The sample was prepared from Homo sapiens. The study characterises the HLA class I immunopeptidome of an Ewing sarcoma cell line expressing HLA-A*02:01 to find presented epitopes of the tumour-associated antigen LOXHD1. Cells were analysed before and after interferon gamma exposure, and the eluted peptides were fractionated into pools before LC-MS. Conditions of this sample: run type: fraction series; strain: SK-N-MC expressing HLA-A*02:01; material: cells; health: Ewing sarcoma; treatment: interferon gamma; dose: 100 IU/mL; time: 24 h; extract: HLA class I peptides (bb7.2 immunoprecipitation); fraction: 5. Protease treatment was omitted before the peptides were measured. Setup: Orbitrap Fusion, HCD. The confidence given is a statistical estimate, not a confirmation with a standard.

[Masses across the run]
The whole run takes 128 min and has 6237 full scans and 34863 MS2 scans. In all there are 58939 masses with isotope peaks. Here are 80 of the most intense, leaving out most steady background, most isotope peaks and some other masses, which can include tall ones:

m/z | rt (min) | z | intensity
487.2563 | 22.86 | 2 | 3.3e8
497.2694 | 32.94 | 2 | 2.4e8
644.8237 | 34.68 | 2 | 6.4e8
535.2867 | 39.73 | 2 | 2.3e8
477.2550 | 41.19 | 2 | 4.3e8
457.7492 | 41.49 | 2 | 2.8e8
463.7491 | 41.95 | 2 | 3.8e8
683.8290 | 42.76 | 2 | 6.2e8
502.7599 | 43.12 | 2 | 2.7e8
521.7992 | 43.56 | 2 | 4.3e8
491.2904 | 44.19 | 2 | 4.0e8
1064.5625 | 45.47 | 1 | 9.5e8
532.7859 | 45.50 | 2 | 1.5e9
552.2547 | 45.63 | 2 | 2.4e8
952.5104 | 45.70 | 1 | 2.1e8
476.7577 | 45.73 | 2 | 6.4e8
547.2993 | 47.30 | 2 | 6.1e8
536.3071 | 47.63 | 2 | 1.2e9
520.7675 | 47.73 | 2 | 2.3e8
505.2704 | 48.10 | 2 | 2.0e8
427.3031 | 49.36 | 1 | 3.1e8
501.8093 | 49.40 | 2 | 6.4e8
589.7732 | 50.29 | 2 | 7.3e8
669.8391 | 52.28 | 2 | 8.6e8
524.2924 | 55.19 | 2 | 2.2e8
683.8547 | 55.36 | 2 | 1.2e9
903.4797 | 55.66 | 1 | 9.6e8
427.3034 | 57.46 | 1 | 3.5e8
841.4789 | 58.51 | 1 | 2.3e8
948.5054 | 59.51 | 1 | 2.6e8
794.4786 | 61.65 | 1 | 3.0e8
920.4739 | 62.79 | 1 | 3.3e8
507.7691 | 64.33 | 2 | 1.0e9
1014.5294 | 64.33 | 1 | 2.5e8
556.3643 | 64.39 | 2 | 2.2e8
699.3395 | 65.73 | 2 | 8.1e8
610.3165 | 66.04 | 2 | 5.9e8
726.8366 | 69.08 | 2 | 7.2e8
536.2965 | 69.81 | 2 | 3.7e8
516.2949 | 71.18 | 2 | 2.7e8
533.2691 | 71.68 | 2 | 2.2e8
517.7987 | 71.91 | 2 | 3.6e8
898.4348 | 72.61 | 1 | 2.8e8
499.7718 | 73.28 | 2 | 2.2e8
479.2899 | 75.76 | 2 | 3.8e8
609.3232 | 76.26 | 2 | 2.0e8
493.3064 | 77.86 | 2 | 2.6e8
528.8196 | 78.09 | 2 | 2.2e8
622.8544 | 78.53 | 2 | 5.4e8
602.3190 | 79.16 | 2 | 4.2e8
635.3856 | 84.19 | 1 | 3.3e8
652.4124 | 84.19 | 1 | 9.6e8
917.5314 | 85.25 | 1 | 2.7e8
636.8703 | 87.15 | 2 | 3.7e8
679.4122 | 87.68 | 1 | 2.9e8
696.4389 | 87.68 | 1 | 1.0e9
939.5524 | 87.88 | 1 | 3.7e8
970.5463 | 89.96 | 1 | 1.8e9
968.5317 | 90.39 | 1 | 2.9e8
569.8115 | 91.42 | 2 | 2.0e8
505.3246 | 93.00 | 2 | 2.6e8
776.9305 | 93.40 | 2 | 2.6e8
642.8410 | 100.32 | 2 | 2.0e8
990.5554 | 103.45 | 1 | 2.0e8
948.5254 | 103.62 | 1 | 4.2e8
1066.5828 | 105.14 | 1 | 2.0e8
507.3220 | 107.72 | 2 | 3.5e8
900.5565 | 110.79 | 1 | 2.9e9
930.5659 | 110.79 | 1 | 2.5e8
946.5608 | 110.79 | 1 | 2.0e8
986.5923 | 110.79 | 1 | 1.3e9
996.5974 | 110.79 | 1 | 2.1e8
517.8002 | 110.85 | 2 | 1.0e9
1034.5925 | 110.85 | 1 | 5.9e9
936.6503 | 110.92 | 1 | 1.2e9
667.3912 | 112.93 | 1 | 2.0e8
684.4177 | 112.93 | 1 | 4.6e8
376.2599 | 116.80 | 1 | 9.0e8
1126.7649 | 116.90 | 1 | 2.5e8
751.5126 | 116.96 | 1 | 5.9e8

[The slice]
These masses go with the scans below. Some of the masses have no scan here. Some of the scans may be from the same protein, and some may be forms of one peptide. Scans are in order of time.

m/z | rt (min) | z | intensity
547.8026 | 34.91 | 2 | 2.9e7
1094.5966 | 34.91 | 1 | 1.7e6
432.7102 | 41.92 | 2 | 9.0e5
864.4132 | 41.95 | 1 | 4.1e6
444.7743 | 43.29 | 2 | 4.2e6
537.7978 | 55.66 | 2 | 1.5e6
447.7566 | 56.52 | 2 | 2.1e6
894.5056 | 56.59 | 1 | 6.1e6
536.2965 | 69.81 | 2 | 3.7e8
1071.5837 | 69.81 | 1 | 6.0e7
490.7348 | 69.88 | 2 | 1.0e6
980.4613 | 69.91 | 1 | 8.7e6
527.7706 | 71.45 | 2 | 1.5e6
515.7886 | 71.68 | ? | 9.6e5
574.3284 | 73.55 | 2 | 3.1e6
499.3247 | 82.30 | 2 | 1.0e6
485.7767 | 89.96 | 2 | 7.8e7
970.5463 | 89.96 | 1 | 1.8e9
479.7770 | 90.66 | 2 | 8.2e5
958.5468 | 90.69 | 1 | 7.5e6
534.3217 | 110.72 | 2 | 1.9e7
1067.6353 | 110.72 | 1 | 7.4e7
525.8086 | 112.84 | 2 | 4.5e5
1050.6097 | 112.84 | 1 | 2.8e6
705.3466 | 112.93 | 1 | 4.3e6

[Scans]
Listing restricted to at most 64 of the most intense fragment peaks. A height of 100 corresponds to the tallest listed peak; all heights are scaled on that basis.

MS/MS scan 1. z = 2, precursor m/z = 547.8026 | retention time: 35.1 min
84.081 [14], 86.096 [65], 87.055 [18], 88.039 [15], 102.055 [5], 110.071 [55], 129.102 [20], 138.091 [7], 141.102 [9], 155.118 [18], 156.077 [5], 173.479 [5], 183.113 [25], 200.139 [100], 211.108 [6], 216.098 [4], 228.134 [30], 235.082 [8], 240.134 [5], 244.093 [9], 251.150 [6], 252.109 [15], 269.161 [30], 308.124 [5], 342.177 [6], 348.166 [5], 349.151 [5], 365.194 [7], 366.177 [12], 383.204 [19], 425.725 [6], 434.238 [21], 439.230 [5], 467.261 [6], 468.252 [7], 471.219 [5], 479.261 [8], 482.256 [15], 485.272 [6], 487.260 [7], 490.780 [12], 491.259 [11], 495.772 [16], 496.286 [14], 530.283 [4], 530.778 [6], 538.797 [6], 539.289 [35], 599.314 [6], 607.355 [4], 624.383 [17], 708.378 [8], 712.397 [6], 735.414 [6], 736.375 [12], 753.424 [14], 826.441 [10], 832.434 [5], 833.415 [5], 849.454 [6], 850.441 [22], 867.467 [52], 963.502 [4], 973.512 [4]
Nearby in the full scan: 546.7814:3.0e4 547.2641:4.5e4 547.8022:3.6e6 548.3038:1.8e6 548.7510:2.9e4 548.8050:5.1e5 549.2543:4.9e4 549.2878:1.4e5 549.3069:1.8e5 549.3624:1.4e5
Putative peptide: NLNEKINHL
Certainty: secure
Matched peaks:
84.08,K-17 immonium
86.10,L/I immonium
87.06,a1
102.06,E immonium
110.07,H immonium
200.14,a2
211.11,b2-17
216.10,internal NE-28
228.13,b2
240.13,y4-17^2
244.09,internal NE
251.15,y2-18
252.11,internal NH
269.16,y2
342.18,b3
365.19,y3-18
366.18,y3-17
383.20,y3
425.73,y7-17^2
434.24,y7^2
471.22,b4
479.26,y4-17
482.26,b8^2
485.27,internal LNEK
490.78,y8^2
496.29,y4
538.80,prec-18^2
539.29,prec-17^2
599.31,b5
607.36,y5-17
624.38,y5
712.40,b6
735.41,y6-18
753.42,y6
826.44,b7
849.45,y7-18
850.44,y7-17
867.47,y7
963.50,b8

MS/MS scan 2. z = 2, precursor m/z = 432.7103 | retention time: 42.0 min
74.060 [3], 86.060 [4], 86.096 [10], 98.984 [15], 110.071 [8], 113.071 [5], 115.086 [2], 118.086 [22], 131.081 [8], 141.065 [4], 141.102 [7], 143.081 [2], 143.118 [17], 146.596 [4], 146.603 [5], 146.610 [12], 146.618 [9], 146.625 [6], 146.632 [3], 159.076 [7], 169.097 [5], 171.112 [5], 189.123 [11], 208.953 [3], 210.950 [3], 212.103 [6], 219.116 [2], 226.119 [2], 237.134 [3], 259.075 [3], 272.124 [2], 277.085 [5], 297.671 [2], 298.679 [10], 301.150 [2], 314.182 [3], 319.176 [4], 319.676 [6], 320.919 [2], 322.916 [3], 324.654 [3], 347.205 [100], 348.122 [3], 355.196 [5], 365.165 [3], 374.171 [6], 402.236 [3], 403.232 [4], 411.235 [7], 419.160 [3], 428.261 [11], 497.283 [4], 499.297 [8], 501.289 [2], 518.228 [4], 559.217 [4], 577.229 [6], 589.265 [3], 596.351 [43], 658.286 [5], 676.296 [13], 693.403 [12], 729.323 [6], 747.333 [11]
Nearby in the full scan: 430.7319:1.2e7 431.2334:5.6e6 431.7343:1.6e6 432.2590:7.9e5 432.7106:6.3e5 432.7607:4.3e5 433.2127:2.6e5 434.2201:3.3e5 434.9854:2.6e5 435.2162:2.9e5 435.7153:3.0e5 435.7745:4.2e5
Putative peptide: GTAAEM(ox)VAV
Certainty: secure
Matched peaks:
74.06,T immonium
118.09,y1
131.08,a2
141.07,b2-18
159.08,b2
171.11,y2-18
189.12,y2
212.10,b3-18
272.12,internal AAE
301.15,b4
348.12,internal AEM(ox)
419.16,internal AAEM(ox)
559.22,b6-18
577.23,b6
658.29,b7-18
676.30,b7
729.32,b8-18
747.33,b8

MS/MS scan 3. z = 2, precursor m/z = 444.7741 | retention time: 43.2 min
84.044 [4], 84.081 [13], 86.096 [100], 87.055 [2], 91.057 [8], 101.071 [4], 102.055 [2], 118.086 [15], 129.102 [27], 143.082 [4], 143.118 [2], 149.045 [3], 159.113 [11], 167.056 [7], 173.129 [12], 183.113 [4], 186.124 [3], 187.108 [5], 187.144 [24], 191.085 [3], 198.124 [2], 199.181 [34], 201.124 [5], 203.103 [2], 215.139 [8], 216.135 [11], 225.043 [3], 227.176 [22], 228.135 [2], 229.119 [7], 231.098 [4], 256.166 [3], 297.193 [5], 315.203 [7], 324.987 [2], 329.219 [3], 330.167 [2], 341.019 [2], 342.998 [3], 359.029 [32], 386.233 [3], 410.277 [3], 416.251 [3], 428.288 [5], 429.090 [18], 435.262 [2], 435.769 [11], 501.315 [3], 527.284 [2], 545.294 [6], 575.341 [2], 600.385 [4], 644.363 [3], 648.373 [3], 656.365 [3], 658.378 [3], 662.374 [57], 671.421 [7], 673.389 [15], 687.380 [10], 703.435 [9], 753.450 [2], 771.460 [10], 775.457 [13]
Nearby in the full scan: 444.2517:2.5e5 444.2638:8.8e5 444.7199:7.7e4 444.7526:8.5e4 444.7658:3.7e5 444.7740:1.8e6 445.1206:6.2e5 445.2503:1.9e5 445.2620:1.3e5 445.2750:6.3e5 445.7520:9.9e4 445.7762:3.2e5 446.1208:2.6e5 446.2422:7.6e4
Putative peptide: ILSKVTEV
Certainty: probable
Matched peaks:
84.04,E-18 immonium
84.08,K-17 immonium
86.10,L/I immonium
102.06,E immonium
118.09,y1
173.13,internal LS-28
183.11,internal LS-18
198.12,internal SK-18
199.18,a2
201.12,internal LS
203.10,internal TE-28
216.14,internal SK
227.18,b2
229.12,y2-18
231.10,internal TE
297.19,internal SKV-18
315.20,internal SKV
329.22,internal LSK
330.17,y3-18
386.23,b7^2
416.25,internal SKVT
428.29,internal LSKV
435.77,prec-18^2
575.34,y5
644.36,y6-18
662.37,y6
753.45,b7-18
771.46,b7
775.46,y7

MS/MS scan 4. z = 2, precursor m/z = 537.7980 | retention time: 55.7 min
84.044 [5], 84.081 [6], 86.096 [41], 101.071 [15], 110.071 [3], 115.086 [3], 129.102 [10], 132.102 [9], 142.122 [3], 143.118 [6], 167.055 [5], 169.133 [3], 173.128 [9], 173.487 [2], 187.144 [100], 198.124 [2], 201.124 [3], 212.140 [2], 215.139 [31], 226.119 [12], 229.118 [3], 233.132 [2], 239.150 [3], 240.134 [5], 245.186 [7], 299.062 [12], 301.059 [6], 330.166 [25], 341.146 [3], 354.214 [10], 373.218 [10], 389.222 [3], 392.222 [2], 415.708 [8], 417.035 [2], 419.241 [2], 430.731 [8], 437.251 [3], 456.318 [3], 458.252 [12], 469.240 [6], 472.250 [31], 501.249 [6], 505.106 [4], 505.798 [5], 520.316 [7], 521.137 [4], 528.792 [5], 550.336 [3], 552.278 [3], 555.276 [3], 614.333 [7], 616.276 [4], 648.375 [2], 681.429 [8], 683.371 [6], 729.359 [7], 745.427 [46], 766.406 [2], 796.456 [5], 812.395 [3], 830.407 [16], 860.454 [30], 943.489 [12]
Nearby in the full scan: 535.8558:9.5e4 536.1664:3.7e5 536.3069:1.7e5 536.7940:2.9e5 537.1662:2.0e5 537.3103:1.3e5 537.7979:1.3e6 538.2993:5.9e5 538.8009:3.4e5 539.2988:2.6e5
Putative peptide: TLDPQKM(ox)LL
Certainty: secure
Matched peaks:
84.04,Q-17 immonium
84.08,K-17 immonium
86.10,L/I immonium
101.07,Q immonium
132.10,y1
187.14,a2
198.12,internal PQ-28
201.12,internal LD-28
215.14,b2
226.12,internal PQ
229.12,internal LD
245.19,y2
330.17,b3
341.15,internal DPQ
354.21,internal PQK
373.22,y6^2
389.22,internal KM(ox)L
392.22,y3
415.71,b7^2
430.73,y7^2
456.32,y4-64
469.24,internal DPQK
472.25,b8^2
501.25,internal PQKM(ox)
505.80,prec-64^2
520.32,y4
528.79,prec-18^2
555.28,b5
614.33,internal PQKM(ox)L
648.38,y5
681.43,y6-64
683.37,b6
745.43,y6
766.41,b7-64
796.46,y7-64
812.40,b7-18
830.41,b7
860.45,y7
943.49,b8

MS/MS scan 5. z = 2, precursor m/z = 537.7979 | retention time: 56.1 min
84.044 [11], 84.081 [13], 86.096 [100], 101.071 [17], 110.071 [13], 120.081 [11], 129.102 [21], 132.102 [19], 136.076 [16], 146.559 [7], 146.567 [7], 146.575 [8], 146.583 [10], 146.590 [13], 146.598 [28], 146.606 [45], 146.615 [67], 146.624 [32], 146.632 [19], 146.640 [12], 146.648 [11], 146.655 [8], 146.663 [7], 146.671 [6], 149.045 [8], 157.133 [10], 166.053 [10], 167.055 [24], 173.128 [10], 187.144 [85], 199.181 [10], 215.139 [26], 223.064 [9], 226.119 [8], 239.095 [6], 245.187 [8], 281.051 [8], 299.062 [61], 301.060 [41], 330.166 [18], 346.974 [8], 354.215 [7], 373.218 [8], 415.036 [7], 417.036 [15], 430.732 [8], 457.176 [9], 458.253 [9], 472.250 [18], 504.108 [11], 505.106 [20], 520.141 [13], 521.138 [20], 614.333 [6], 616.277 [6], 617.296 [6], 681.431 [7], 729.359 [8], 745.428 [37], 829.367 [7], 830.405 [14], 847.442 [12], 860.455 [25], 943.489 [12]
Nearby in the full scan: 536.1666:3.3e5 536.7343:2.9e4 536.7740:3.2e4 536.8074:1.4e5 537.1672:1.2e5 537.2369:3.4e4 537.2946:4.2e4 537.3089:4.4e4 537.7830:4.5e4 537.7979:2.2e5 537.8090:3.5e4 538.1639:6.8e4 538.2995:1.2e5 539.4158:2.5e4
Same precursor as scan 4 and at about the same time. The peaks in common include scan 4's b8, b8^2, y1, y2, y6, y6^2, y7 and y7^2.
Putative peptide: TLDPQKM(ox)LL
Certainty: probable
Matched peaks:
84.04,Q-17 immonium
84.08,K-17 immonium
86.10,L/I immonium
101.07,Q immonium
132.10,y1
187.14,a2
215.14,b2
245.19,y2
330.17,b3
354.22,internal PQK
373.22,y6^2
430.73,y7^2
472.25,b8^2
614.33,internal PQKM(ox)L
681.43,y6-64
745.43,y6
830.41,b7
860.46,y7
943.49,b8

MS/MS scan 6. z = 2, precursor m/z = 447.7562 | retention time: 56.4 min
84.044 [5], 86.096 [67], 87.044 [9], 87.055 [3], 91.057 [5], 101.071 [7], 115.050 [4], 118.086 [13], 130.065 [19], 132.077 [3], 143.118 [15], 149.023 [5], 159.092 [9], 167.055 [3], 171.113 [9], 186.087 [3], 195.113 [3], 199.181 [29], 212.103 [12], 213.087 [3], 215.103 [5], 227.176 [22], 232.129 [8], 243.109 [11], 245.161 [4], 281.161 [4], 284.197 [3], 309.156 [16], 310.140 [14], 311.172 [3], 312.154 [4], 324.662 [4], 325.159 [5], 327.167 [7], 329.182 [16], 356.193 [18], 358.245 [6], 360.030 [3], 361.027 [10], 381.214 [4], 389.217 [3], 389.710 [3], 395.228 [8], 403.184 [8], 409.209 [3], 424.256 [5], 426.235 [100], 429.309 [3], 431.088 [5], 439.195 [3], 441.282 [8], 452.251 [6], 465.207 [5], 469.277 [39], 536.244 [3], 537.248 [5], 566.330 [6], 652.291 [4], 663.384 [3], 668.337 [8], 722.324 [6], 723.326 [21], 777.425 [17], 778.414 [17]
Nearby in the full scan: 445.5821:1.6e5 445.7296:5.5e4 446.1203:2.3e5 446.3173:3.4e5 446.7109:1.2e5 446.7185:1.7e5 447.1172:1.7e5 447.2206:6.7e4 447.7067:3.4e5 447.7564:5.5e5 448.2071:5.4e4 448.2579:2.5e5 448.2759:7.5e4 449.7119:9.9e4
Putative peptide: ILGGQPPNV
Certainty: secure
Matched peaks:
84.04,Q-17 immonium
86.10,L/I immonium
87.06,N immonium
101.07,Q immonium
115.05,internal GG
118.09,y1
143.12,internal LG-28
171.11,internal LG
186.09,internal GQ
195.11,internal PP
199.18,a2
212.10,internal PN
215.10,y2-17
227.18,b2
232.13,y2
243.11,internal GGQ
284.20,b3
309.16,internal PPN
311.17,y3-18
312.15,y3-17
329.18,y3
356.19,internal LGGQ
409.21,y4-17
426.24,y4
441.28,a5
452.25,b5-17
469.28,b5
566.33,b6
663.38,b7
668.34,y7
777.43,b8

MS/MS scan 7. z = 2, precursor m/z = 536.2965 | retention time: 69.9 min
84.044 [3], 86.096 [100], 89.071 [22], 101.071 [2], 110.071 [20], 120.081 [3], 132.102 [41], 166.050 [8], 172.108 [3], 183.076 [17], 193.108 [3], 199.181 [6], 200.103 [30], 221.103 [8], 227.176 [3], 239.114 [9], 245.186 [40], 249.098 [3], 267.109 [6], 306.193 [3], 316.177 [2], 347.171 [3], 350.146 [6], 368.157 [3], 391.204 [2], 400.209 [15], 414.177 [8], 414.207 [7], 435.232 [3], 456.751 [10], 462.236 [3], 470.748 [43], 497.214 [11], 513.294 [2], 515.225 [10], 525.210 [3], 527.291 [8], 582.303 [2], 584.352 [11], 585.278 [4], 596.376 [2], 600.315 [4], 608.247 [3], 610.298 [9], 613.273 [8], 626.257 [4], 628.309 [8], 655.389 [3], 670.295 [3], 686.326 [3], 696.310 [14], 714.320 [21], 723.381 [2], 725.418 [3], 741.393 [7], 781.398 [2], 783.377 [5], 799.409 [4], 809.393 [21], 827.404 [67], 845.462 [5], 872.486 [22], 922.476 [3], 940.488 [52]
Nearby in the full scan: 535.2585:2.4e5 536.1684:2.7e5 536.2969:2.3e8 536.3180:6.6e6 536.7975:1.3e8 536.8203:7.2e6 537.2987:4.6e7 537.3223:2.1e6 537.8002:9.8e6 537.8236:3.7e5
Putative peptide: AQFEHTILL
Certainty: secure
Matched peaks:
84.04,E-18 immonium
86.10,L/I immonium
101.07,Q immonium
110.07,H immonium
120.08,F immonium
132.10,y1
172.11,a2
183.08,b2-17
200.10,b2
221.10,internal HT-18
227.18,y2-18
239.11,internal HT
245.19,y2
249.10,internal EH-18
267.11,internal EH
347.17,b3
350.15,internal EHT-18
368.16,internal EHT
414.18,internal FEH
414.21,b7^2
462.24,b8-17^2
470.75,b8^2
515.23,internal FEHT
527.29,prec-18^2
585.28,a5
596.38,y5
613.27,b5
686.33,a6
696.31,b6-18
714.32,b6
725.42,y6
799.41,a7
809.39,b7-18
827.40,b7
872.49,y7
922.48,b8-18
940.49,b8

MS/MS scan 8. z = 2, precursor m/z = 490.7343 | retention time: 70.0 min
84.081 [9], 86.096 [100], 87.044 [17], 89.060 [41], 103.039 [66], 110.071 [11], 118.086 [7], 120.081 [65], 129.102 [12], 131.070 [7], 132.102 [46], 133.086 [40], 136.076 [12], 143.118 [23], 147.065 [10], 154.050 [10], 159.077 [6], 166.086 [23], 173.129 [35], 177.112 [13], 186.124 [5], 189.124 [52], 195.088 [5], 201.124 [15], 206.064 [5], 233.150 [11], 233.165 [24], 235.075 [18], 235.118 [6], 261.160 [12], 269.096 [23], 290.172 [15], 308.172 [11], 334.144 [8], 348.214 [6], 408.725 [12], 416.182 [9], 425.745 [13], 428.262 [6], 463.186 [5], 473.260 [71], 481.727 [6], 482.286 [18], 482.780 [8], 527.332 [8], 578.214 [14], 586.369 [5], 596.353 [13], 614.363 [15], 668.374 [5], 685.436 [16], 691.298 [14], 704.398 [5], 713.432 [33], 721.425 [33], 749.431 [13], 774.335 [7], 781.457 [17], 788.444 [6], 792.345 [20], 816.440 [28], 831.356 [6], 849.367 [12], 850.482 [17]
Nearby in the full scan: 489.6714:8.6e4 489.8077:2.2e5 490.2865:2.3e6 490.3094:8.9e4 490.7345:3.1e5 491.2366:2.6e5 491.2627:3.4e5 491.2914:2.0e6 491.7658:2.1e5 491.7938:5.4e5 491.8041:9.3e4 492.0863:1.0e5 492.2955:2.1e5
Putative peptide: SM(ox)VEDITGL
Certainty: secure
Matched peaks:
86.10,L/I immonium
132.10,y1
189.12,y2
235.08,b2
290.17,y3
334.14,b3
463.19,b4
481.73,prec-18^2
578.21,b5
691.30,b6
774.34,b7-18
792.35,b7
831.36,b8-18
849.37,b8

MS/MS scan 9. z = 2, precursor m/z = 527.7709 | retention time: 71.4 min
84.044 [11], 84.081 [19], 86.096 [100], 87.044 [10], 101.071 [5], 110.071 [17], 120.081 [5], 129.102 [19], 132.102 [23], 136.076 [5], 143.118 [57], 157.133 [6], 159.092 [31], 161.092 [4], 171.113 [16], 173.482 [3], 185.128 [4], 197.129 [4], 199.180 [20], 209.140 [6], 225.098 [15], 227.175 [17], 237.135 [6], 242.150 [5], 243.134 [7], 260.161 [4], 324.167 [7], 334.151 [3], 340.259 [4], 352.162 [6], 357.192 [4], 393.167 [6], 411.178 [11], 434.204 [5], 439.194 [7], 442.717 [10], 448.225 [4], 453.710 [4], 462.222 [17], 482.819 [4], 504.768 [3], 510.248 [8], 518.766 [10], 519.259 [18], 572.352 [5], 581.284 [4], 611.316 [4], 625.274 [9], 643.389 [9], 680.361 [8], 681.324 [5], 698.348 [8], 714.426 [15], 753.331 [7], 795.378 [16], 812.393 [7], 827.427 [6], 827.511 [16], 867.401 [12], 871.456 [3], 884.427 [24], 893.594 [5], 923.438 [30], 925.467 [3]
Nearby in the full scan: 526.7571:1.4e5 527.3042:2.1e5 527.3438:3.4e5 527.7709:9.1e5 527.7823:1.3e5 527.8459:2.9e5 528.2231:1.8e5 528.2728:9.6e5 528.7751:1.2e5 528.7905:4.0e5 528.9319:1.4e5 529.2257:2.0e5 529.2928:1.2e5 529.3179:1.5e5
Putative peptide: GLWSHVDQL
Certainty: secure
Matched peaks:
84.04,Q-17 immonium
86.10,L/I immonium
101.07,Q immonium
110.07,H immonium
132.10,y1
143.12,a2
159.09,W immonium
171.11,b2
209.14,internal HV-28
225.10,internal SH
237.14,internal HV
242.15,y2-18
243.13,y2-17
260.16,y2
324.17,internal SHV
352.16,internal HVD
357.19,b3
393.17,internal WSH-18
411.18,internal WSH
434.20,y7-17^2
439.19,internal SHVD
442.72,y7^2
453.71,b8-17^2
462.22,b8^2
510.25,internal WSHV
518.77,prec-18^2
519.26,prec-17^2
581.28,b5
611.32,y5
681.32,y6-17
698.35,y6
795.38,b7
867.40,y7-17
884.43,y7
923.44,b8
Looks chimeric with: LLLAAARLAAA [z=2] - y2 161.09, b2 227.18, b3 340.26, y6 572.35, y7 643.39, y8 714.43, y9 827.51, b9 893.59

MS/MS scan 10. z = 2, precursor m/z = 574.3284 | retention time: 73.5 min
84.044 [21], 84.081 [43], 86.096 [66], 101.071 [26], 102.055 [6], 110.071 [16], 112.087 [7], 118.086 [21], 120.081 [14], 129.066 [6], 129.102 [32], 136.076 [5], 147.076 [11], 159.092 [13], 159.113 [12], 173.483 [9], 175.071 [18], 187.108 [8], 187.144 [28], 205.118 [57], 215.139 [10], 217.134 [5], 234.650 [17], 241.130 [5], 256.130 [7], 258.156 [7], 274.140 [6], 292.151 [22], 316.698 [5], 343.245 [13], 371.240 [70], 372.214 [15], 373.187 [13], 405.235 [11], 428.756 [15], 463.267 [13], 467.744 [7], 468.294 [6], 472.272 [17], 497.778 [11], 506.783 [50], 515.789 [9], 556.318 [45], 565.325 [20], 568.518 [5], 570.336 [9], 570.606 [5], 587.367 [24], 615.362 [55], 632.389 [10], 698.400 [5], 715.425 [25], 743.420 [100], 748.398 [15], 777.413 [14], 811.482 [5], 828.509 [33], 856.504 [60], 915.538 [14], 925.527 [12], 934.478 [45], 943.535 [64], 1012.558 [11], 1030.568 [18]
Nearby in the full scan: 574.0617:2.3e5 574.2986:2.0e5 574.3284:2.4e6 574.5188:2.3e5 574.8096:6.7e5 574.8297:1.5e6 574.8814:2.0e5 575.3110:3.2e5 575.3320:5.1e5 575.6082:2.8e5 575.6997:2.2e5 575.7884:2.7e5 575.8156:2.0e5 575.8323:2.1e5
Putative peptide: RTLPFQLSSV
Certainty: secure
Matched peaks:
84.04,Q-17 immonium
86.10,L/I immonium
101.07,Q immonium
112.09,R-17 immonium
118.09,y1
120.08,F immonium
147.08,internal SS-28
175.07,internal SS
187.11,y2-18
187.14,internal TL-28
205.12,y2
215.14,internal TL
241.13,b2-17
258.16,b2
274.14,y3-18
292.15,y3
343.25,a3
371.24,b3
372.21,b6^2
373.19,internal PFQ
405.24,y4
428.76,b7^2
463.27,b8-18^2
468.29,b4
472.27,b8^2
506.78,b9-18^2
515.79,b9^2
565.33,prec-18^2
587.37,a5
615.36,b5
715.43,a6
743.42,b6
777.41,y7
828.51,a7
856.50,b7
915.54,a8
925.53,b8-18
943.54,b8
1012.56,b9-18
1030.57,b9

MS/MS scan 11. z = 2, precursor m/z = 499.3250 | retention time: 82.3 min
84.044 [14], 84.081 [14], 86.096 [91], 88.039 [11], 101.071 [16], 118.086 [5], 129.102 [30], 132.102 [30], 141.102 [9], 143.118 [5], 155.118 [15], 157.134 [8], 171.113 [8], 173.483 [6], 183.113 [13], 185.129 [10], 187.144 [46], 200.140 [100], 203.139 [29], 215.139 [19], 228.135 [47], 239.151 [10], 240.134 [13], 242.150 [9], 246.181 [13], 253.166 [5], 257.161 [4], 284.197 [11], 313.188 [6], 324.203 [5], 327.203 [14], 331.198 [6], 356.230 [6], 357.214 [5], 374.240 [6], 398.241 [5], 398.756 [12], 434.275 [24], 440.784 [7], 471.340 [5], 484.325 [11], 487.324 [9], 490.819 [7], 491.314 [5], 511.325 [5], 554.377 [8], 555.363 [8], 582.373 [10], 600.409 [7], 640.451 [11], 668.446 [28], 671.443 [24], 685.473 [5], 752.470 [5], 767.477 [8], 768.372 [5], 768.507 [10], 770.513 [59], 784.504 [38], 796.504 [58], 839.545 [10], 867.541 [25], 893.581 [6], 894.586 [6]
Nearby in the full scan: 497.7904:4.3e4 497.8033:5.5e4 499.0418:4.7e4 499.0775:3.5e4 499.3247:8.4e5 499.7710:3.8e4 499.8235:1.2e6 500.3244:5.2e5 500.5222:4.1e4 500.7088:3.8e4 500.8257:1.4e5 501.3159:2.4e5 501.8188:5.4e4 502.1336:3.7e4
Putative peptide: NIVALLQKV
Certainty: secure
Matched peaks:
84.04,Q-17 immonium
84.08,K-17 immonium
86.10,L/I immonium
101.07,Q immonium
118.09,y1
200.14,a2
228.14,b2
246.18,y2
284.20,internal IVA
327.20,b3
356.23,y3-18
357.21,y3-17
374.24,y3
398.24,b4
440.78,b8^2
487.32,y4
511.33,b5
600.41,y5
671.44,y6
752.47,b7
770.51,y7
Looks chimeric with: TLLRALQAL [z=2] - y1 132.10, y2 203.14, b2 215.14, y3 331.20, b4 484.33, b5 555.36, b6 668.45, y7 784.50, b7 796.50, b8 867.54

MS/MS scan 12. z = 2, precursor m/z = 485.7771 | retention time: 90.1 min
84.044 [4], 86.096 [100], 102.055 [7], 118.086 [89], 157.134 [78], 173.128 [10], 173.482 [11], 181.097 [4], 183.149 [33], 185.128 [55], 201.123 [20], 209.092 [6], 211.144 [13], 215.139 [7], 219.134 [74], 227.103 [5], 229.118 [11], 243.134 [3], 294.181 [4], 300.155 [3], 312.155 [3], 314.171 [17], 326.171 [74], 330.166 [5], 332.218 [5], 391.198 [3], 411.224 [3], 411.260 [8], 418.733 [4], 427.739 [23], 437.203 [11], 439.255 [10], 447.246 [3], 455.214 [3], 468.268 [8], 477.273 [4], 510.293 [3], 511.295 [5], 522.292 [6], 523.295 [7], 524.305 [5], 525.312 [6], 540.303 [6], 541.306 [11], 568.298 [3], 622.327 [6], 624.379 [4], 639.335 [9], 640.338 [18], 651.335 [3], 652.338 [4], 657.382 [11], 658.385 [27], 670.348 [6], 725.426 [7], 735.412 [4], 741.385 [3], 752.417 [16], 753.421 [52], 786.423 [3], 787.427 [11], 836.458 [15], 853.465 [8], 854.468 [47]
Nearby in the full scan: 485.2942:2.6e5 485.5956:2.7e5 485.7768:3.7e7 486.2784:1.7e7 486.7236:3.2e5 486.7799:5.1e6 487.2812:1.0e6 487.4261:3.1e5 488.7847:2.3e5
Putative peptide: ALEPIDITV
Certainty: secure
Matched peaks:
84.04,E-18 immonium
86.10,L/I immonium
102.06,E immonium
118.09,y1
157.13,a2
183.15,internal PI-28
185.13,b2
201.12,y2-18
209.09,internal EP-18
211.14,internal PI
215.14,internal IT
219.13,y2
227.10,internal EP
229.12,internal ID
243.13,internal LE
312.16,internal DIT-18
314.17,b3
326.17,internal PID
330.17,internal DIT
332.22,y3
411.22,b4
439.26,internal PIDI
447.25,y4
455.21,internal EPID
524.31,b5
540.30,internal PIDIT
639.34,b6
657.38,y6
752.42,b7
786.42,y7
853.47,b8

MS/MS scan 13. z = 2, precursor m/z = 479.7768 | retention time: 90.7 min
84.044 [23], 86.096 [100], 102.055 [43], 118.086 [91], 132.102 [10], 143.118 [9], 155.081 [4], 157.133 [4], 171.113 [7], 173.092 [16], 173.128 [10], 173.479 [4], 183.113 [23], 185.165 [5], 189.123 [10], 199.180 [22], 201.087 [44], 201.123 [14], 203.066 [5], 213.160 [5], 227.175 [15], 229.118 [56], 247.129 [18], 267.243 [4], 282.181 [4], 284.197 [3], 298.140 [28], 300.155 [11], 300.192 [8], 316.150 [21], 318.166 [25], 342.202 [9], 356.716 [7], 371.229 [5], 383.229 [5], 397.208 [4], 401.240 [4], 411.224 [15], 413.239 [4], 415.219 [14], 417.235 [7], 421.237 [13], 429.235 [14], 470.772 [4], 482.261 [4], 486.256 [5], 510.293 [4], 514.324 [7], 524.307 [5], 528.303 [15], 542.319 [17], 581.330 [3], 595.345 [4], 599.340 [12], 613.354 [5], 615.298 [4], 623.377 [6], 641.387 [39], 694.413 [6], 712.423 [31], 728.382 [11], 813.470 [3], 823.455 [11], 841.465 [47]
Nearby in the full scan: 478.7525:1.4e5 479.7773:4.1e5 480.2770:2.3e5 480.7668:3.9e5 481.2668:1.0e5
Putative peptide: ILDSLVAEV
Certainty: secure
Matched peaks:
84.04,E-18 immonium
86.10,L/I immonium
102.06,E immonium
118.09,y1
143.12,internal VA-28
171.11,internal VA
173.09,internal AE-28
173.13,internal SL-28
183.11,internal SL-18
185.17,internal LV-28
199.18,a2
201.09,internal AE
201.12,internal SL
203.07,internal DS
213.16,internal LV
227.18,b2
229.12,y2-18
247.13,y2
282.18,internal SLV-18
284.20,internal LVA
298.14,internal LDS-18
300.16,y3-18
300.19,internal SLV
316.15,internal LDS
318.17,y3
342.20,b3
371.23,internal SLVA
401.24,a4
411.22,b4-18
413.24,internal LVAE
415.22,internal DSLV
417.24,y4
429.24,b4
470.77,prec-18^2
514.32,a5
524.31,b5-18
542.32,b5
599.34,y6-18
623.38,b6-18
641.39,b6
694.41,b7-18
712.42,b7
813.47,a8
823.46,b8-18
841.47,b8

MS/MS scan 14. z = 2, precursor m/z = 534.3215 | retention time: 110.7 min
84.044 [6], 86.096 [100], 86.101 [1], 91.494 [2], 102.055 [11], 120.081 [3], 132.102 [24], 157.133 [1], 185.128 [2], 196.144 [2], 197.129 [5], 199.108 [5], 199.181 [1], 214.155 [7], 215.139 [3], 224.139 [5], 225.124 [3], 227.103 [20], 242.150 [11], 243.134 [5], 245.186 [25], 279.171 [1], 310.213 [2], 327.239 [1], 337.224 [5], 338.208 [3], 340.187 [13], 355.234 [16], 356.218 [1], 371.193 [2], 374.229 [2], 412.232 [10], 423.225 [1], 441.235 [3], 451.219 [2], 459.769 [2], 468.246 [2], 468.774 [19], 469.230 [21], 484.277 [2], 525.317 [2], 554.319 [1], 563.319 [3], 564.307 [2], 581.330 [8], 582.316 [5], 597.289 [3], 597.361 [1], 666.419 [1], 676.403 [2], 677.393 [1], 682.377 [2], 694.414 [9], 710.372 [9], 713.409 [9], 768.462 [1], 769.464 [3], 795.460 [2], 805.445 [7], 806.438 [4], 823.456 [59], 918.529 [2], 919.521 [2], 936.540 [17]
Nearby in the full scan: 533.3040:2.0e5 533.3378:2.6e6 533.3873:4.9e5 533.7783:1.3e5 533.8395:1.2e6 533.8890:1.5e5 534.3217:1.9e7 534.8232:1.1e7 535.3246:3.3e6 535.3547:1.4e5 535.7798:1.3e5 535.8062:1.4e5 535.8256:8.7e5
Putative peptide: QLIPELELL
Certainty: secure
Matched peaks:
84.04,E-18 immonium
86.10,L/I immonium
102.06,E immonium
132.10,y1
199.11,internal PE-28
214.16,a2
215.14,internal EL-28
224.14,b2-18
225.12,b2-17
227.10,internal PE
242.15,b2
243.13,internal EL
245.19,y2
327.24,a3
337.22,b3-18
338.21,b3-17
340.19,internal IPE
355.23,b3
356.22,y3-18
374.23,y3
469.23,internal PELE
525.32,prec-18^2
563.32,b5-18
564.31,b5-17
581.33,b5
582.32,internal PELEL
666.42,a6
676.40,b6-18
677.39,b6-17
694.41,b6
713.41,y6
795.46,a7
805.45,b7-18
823.46,b7
918.53,b8-18
919.52,b8-17
936.54,b8

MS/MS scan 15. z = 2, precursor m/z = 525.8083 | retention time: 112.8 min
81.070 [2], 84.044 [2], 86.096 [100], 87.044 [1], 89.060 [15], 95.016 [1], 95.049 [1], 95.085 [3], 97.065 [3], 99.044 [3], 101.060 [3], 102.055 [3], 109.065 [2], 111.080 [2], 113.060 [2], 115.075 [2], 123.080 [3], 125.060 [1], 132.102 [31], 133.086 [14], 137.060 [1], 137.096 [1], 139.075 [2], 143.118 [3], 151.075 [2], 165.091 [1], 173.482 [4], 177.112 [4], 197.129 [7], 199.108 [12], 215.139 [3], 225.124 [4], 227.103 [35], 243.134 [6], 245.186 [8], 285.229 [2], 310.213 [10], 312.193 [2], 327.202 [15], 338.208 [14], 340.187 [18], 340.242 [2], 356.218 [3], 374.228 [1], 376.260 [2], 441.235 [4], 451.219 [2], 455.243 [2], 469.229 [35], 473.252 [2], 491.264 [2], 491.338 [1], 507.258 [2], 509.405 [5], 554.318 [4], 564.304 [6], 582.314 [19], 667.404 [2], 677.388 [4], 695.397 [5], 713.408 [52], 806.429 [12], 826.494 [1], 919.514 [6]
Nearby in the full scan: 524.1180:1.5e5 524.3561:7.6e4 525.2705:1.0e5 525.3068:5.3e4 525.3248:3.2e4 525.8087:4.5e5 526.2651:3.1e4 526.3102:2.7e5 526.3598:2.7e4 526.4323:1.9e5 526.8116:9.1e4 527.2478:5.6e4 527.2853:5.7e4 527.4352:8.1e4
Compared with scan 14, the neutral mass is about 17.03 Da lighter. Shared peaks include that scan's y1, y2, y3 and y6. Shifted by that mass: scan 14's b2 to 225.12, b3 to 338.21, b5 to 564.30, b6 to 677.39, b7 to 806.43.
Putative peptide: (pyro)-QLIPELELL
Certainty: secure
Matched peaks:
84.04,a1
86.10,L/I immonium
102.06,E immonium
132.10,y1
197.13,a2
199.11,internal PE-28
215.14,internal EL-28
225.12,b2
227.10,internal PE
243.13,internal EL
245.19,y2
310.21,a3
338.21,b3
340.19,internal IPE
356.22,y3-18
374.23,y3
469.23,internal PELE
564.30,b5
582.31,internal PELEL
677.39,b6
695.40,y6-18
713.41,y6
806.43,b7
826.49,y7
919.51,b8

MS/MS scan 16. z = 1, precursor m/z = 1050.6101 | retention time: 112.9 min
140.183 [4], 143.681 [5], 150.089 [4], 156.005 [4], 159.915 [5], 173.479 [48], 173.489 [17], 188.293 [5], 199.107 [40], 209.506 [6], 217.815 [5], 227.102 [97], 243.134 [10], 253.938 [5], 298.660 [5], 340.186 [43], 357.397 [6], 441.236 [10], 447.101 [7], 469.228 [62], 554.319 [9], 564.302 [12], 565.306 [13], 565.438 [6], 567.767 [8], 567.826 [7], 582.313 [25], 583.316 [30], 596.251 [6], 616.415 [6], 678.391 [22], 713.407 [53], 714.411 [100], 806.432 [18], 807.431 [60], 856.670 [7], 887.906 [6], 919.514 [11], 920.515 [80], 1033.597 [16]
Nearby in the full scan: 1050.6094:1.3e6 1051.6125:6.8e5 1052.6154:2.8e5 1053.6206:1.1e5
Putative peptide: (pyro)-QLIPELELL
Certainty: uncertain
Close rivals: GHRNVLELI (uncertain)
The fragments do not clearly separate these candidates.
Matched peaks (best match):
564.30,b5
713.41,y6
806.43,b7
919.51,b8
1033.60,prec-17

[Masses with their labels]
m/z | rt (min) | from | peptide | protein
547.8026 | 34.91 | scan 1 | NLNEKINHL | RAD21
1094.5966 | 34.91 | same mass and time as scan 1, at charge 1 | NLNEKINHL | RAD21
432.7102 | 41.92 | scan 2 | GTAAEM(ox)VAV | SCFD1
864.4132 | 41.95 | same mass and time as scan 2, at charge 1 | GTAAEM(ox)VAV | SCFD1
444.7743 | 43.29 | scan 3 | ILSKVTEV | EMILIN3
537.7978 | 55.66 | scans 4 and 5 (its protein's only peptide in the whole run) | TLDPQKM(ox)LL | FAM91A1 (rests on one peptide)
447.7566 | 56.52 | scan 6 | ILGGQPPNV | SCAF8
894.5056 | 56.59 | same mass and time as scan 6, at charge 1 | ILGGQPPNV | SCAF8
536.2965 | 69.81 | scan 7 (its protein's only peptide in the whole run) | AQFEHTILL | METAP2 (rests on one peptide)
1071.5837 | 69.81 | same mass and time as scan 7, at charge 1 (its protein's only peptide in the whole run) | AQFEHTILL | METAP2 (rests on one peptide)
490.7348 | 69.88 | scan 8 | SM(ox)VEDITGL | DSP
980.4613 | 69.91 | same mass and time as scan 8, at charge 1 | SM(ox)VEDITGL | DSP
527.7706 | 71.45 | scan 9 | GLWSHVDQL | EMILIN3
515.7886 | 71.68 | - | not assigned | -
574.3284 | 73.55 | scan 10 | RTLPFQLSSV | MORC2
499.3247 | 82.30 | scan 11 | NIVALLQKV | MORC2
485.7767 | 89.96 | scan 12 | ALEPIDITV | RAD21
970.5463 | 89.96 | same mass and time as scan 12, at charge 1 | ALEPIDITV | RAD21
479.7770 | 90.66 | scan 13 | ILDSLVAEV | EMILIN3
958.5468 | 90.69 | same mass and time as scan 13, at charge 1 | ILDSLVAEV | EMILIN3
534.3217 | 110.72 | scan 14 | QLIPELELL | RAD21
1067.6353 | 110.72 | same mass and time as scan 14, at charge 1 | QLIPELELL | RAD21
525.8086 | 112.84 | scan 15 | (pyro)-QLIPELELL | RAD21
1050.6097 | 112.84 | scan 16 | (pyro)-QLIPELELL (only a guess) | RAD21, if the peptide is right
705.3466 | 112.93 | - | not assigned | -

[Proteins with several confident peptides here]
- Scans 1, 12, 14 and 15: 3 peptides of Double-strand-break repair protein rad21 homolog (RAD21, O60216). These scans cover residues 201-209, 305-313 and 514-522 of its 631 residues. Scan 16 may belong here too.
- Scans 3, 9 and 13: 3 peptides of EMILIN-3 (EMILIN3, Q9NT22). These scans cover residues 251-258, 529-537 and 723-731 of its 766 residues.
- Scans 10 and 11: 2 peptides of ATPase MORC2 (MORC2, Q9Y6X9). These scans cover residues 506-515 and 1000-1008 of its 1032 residues.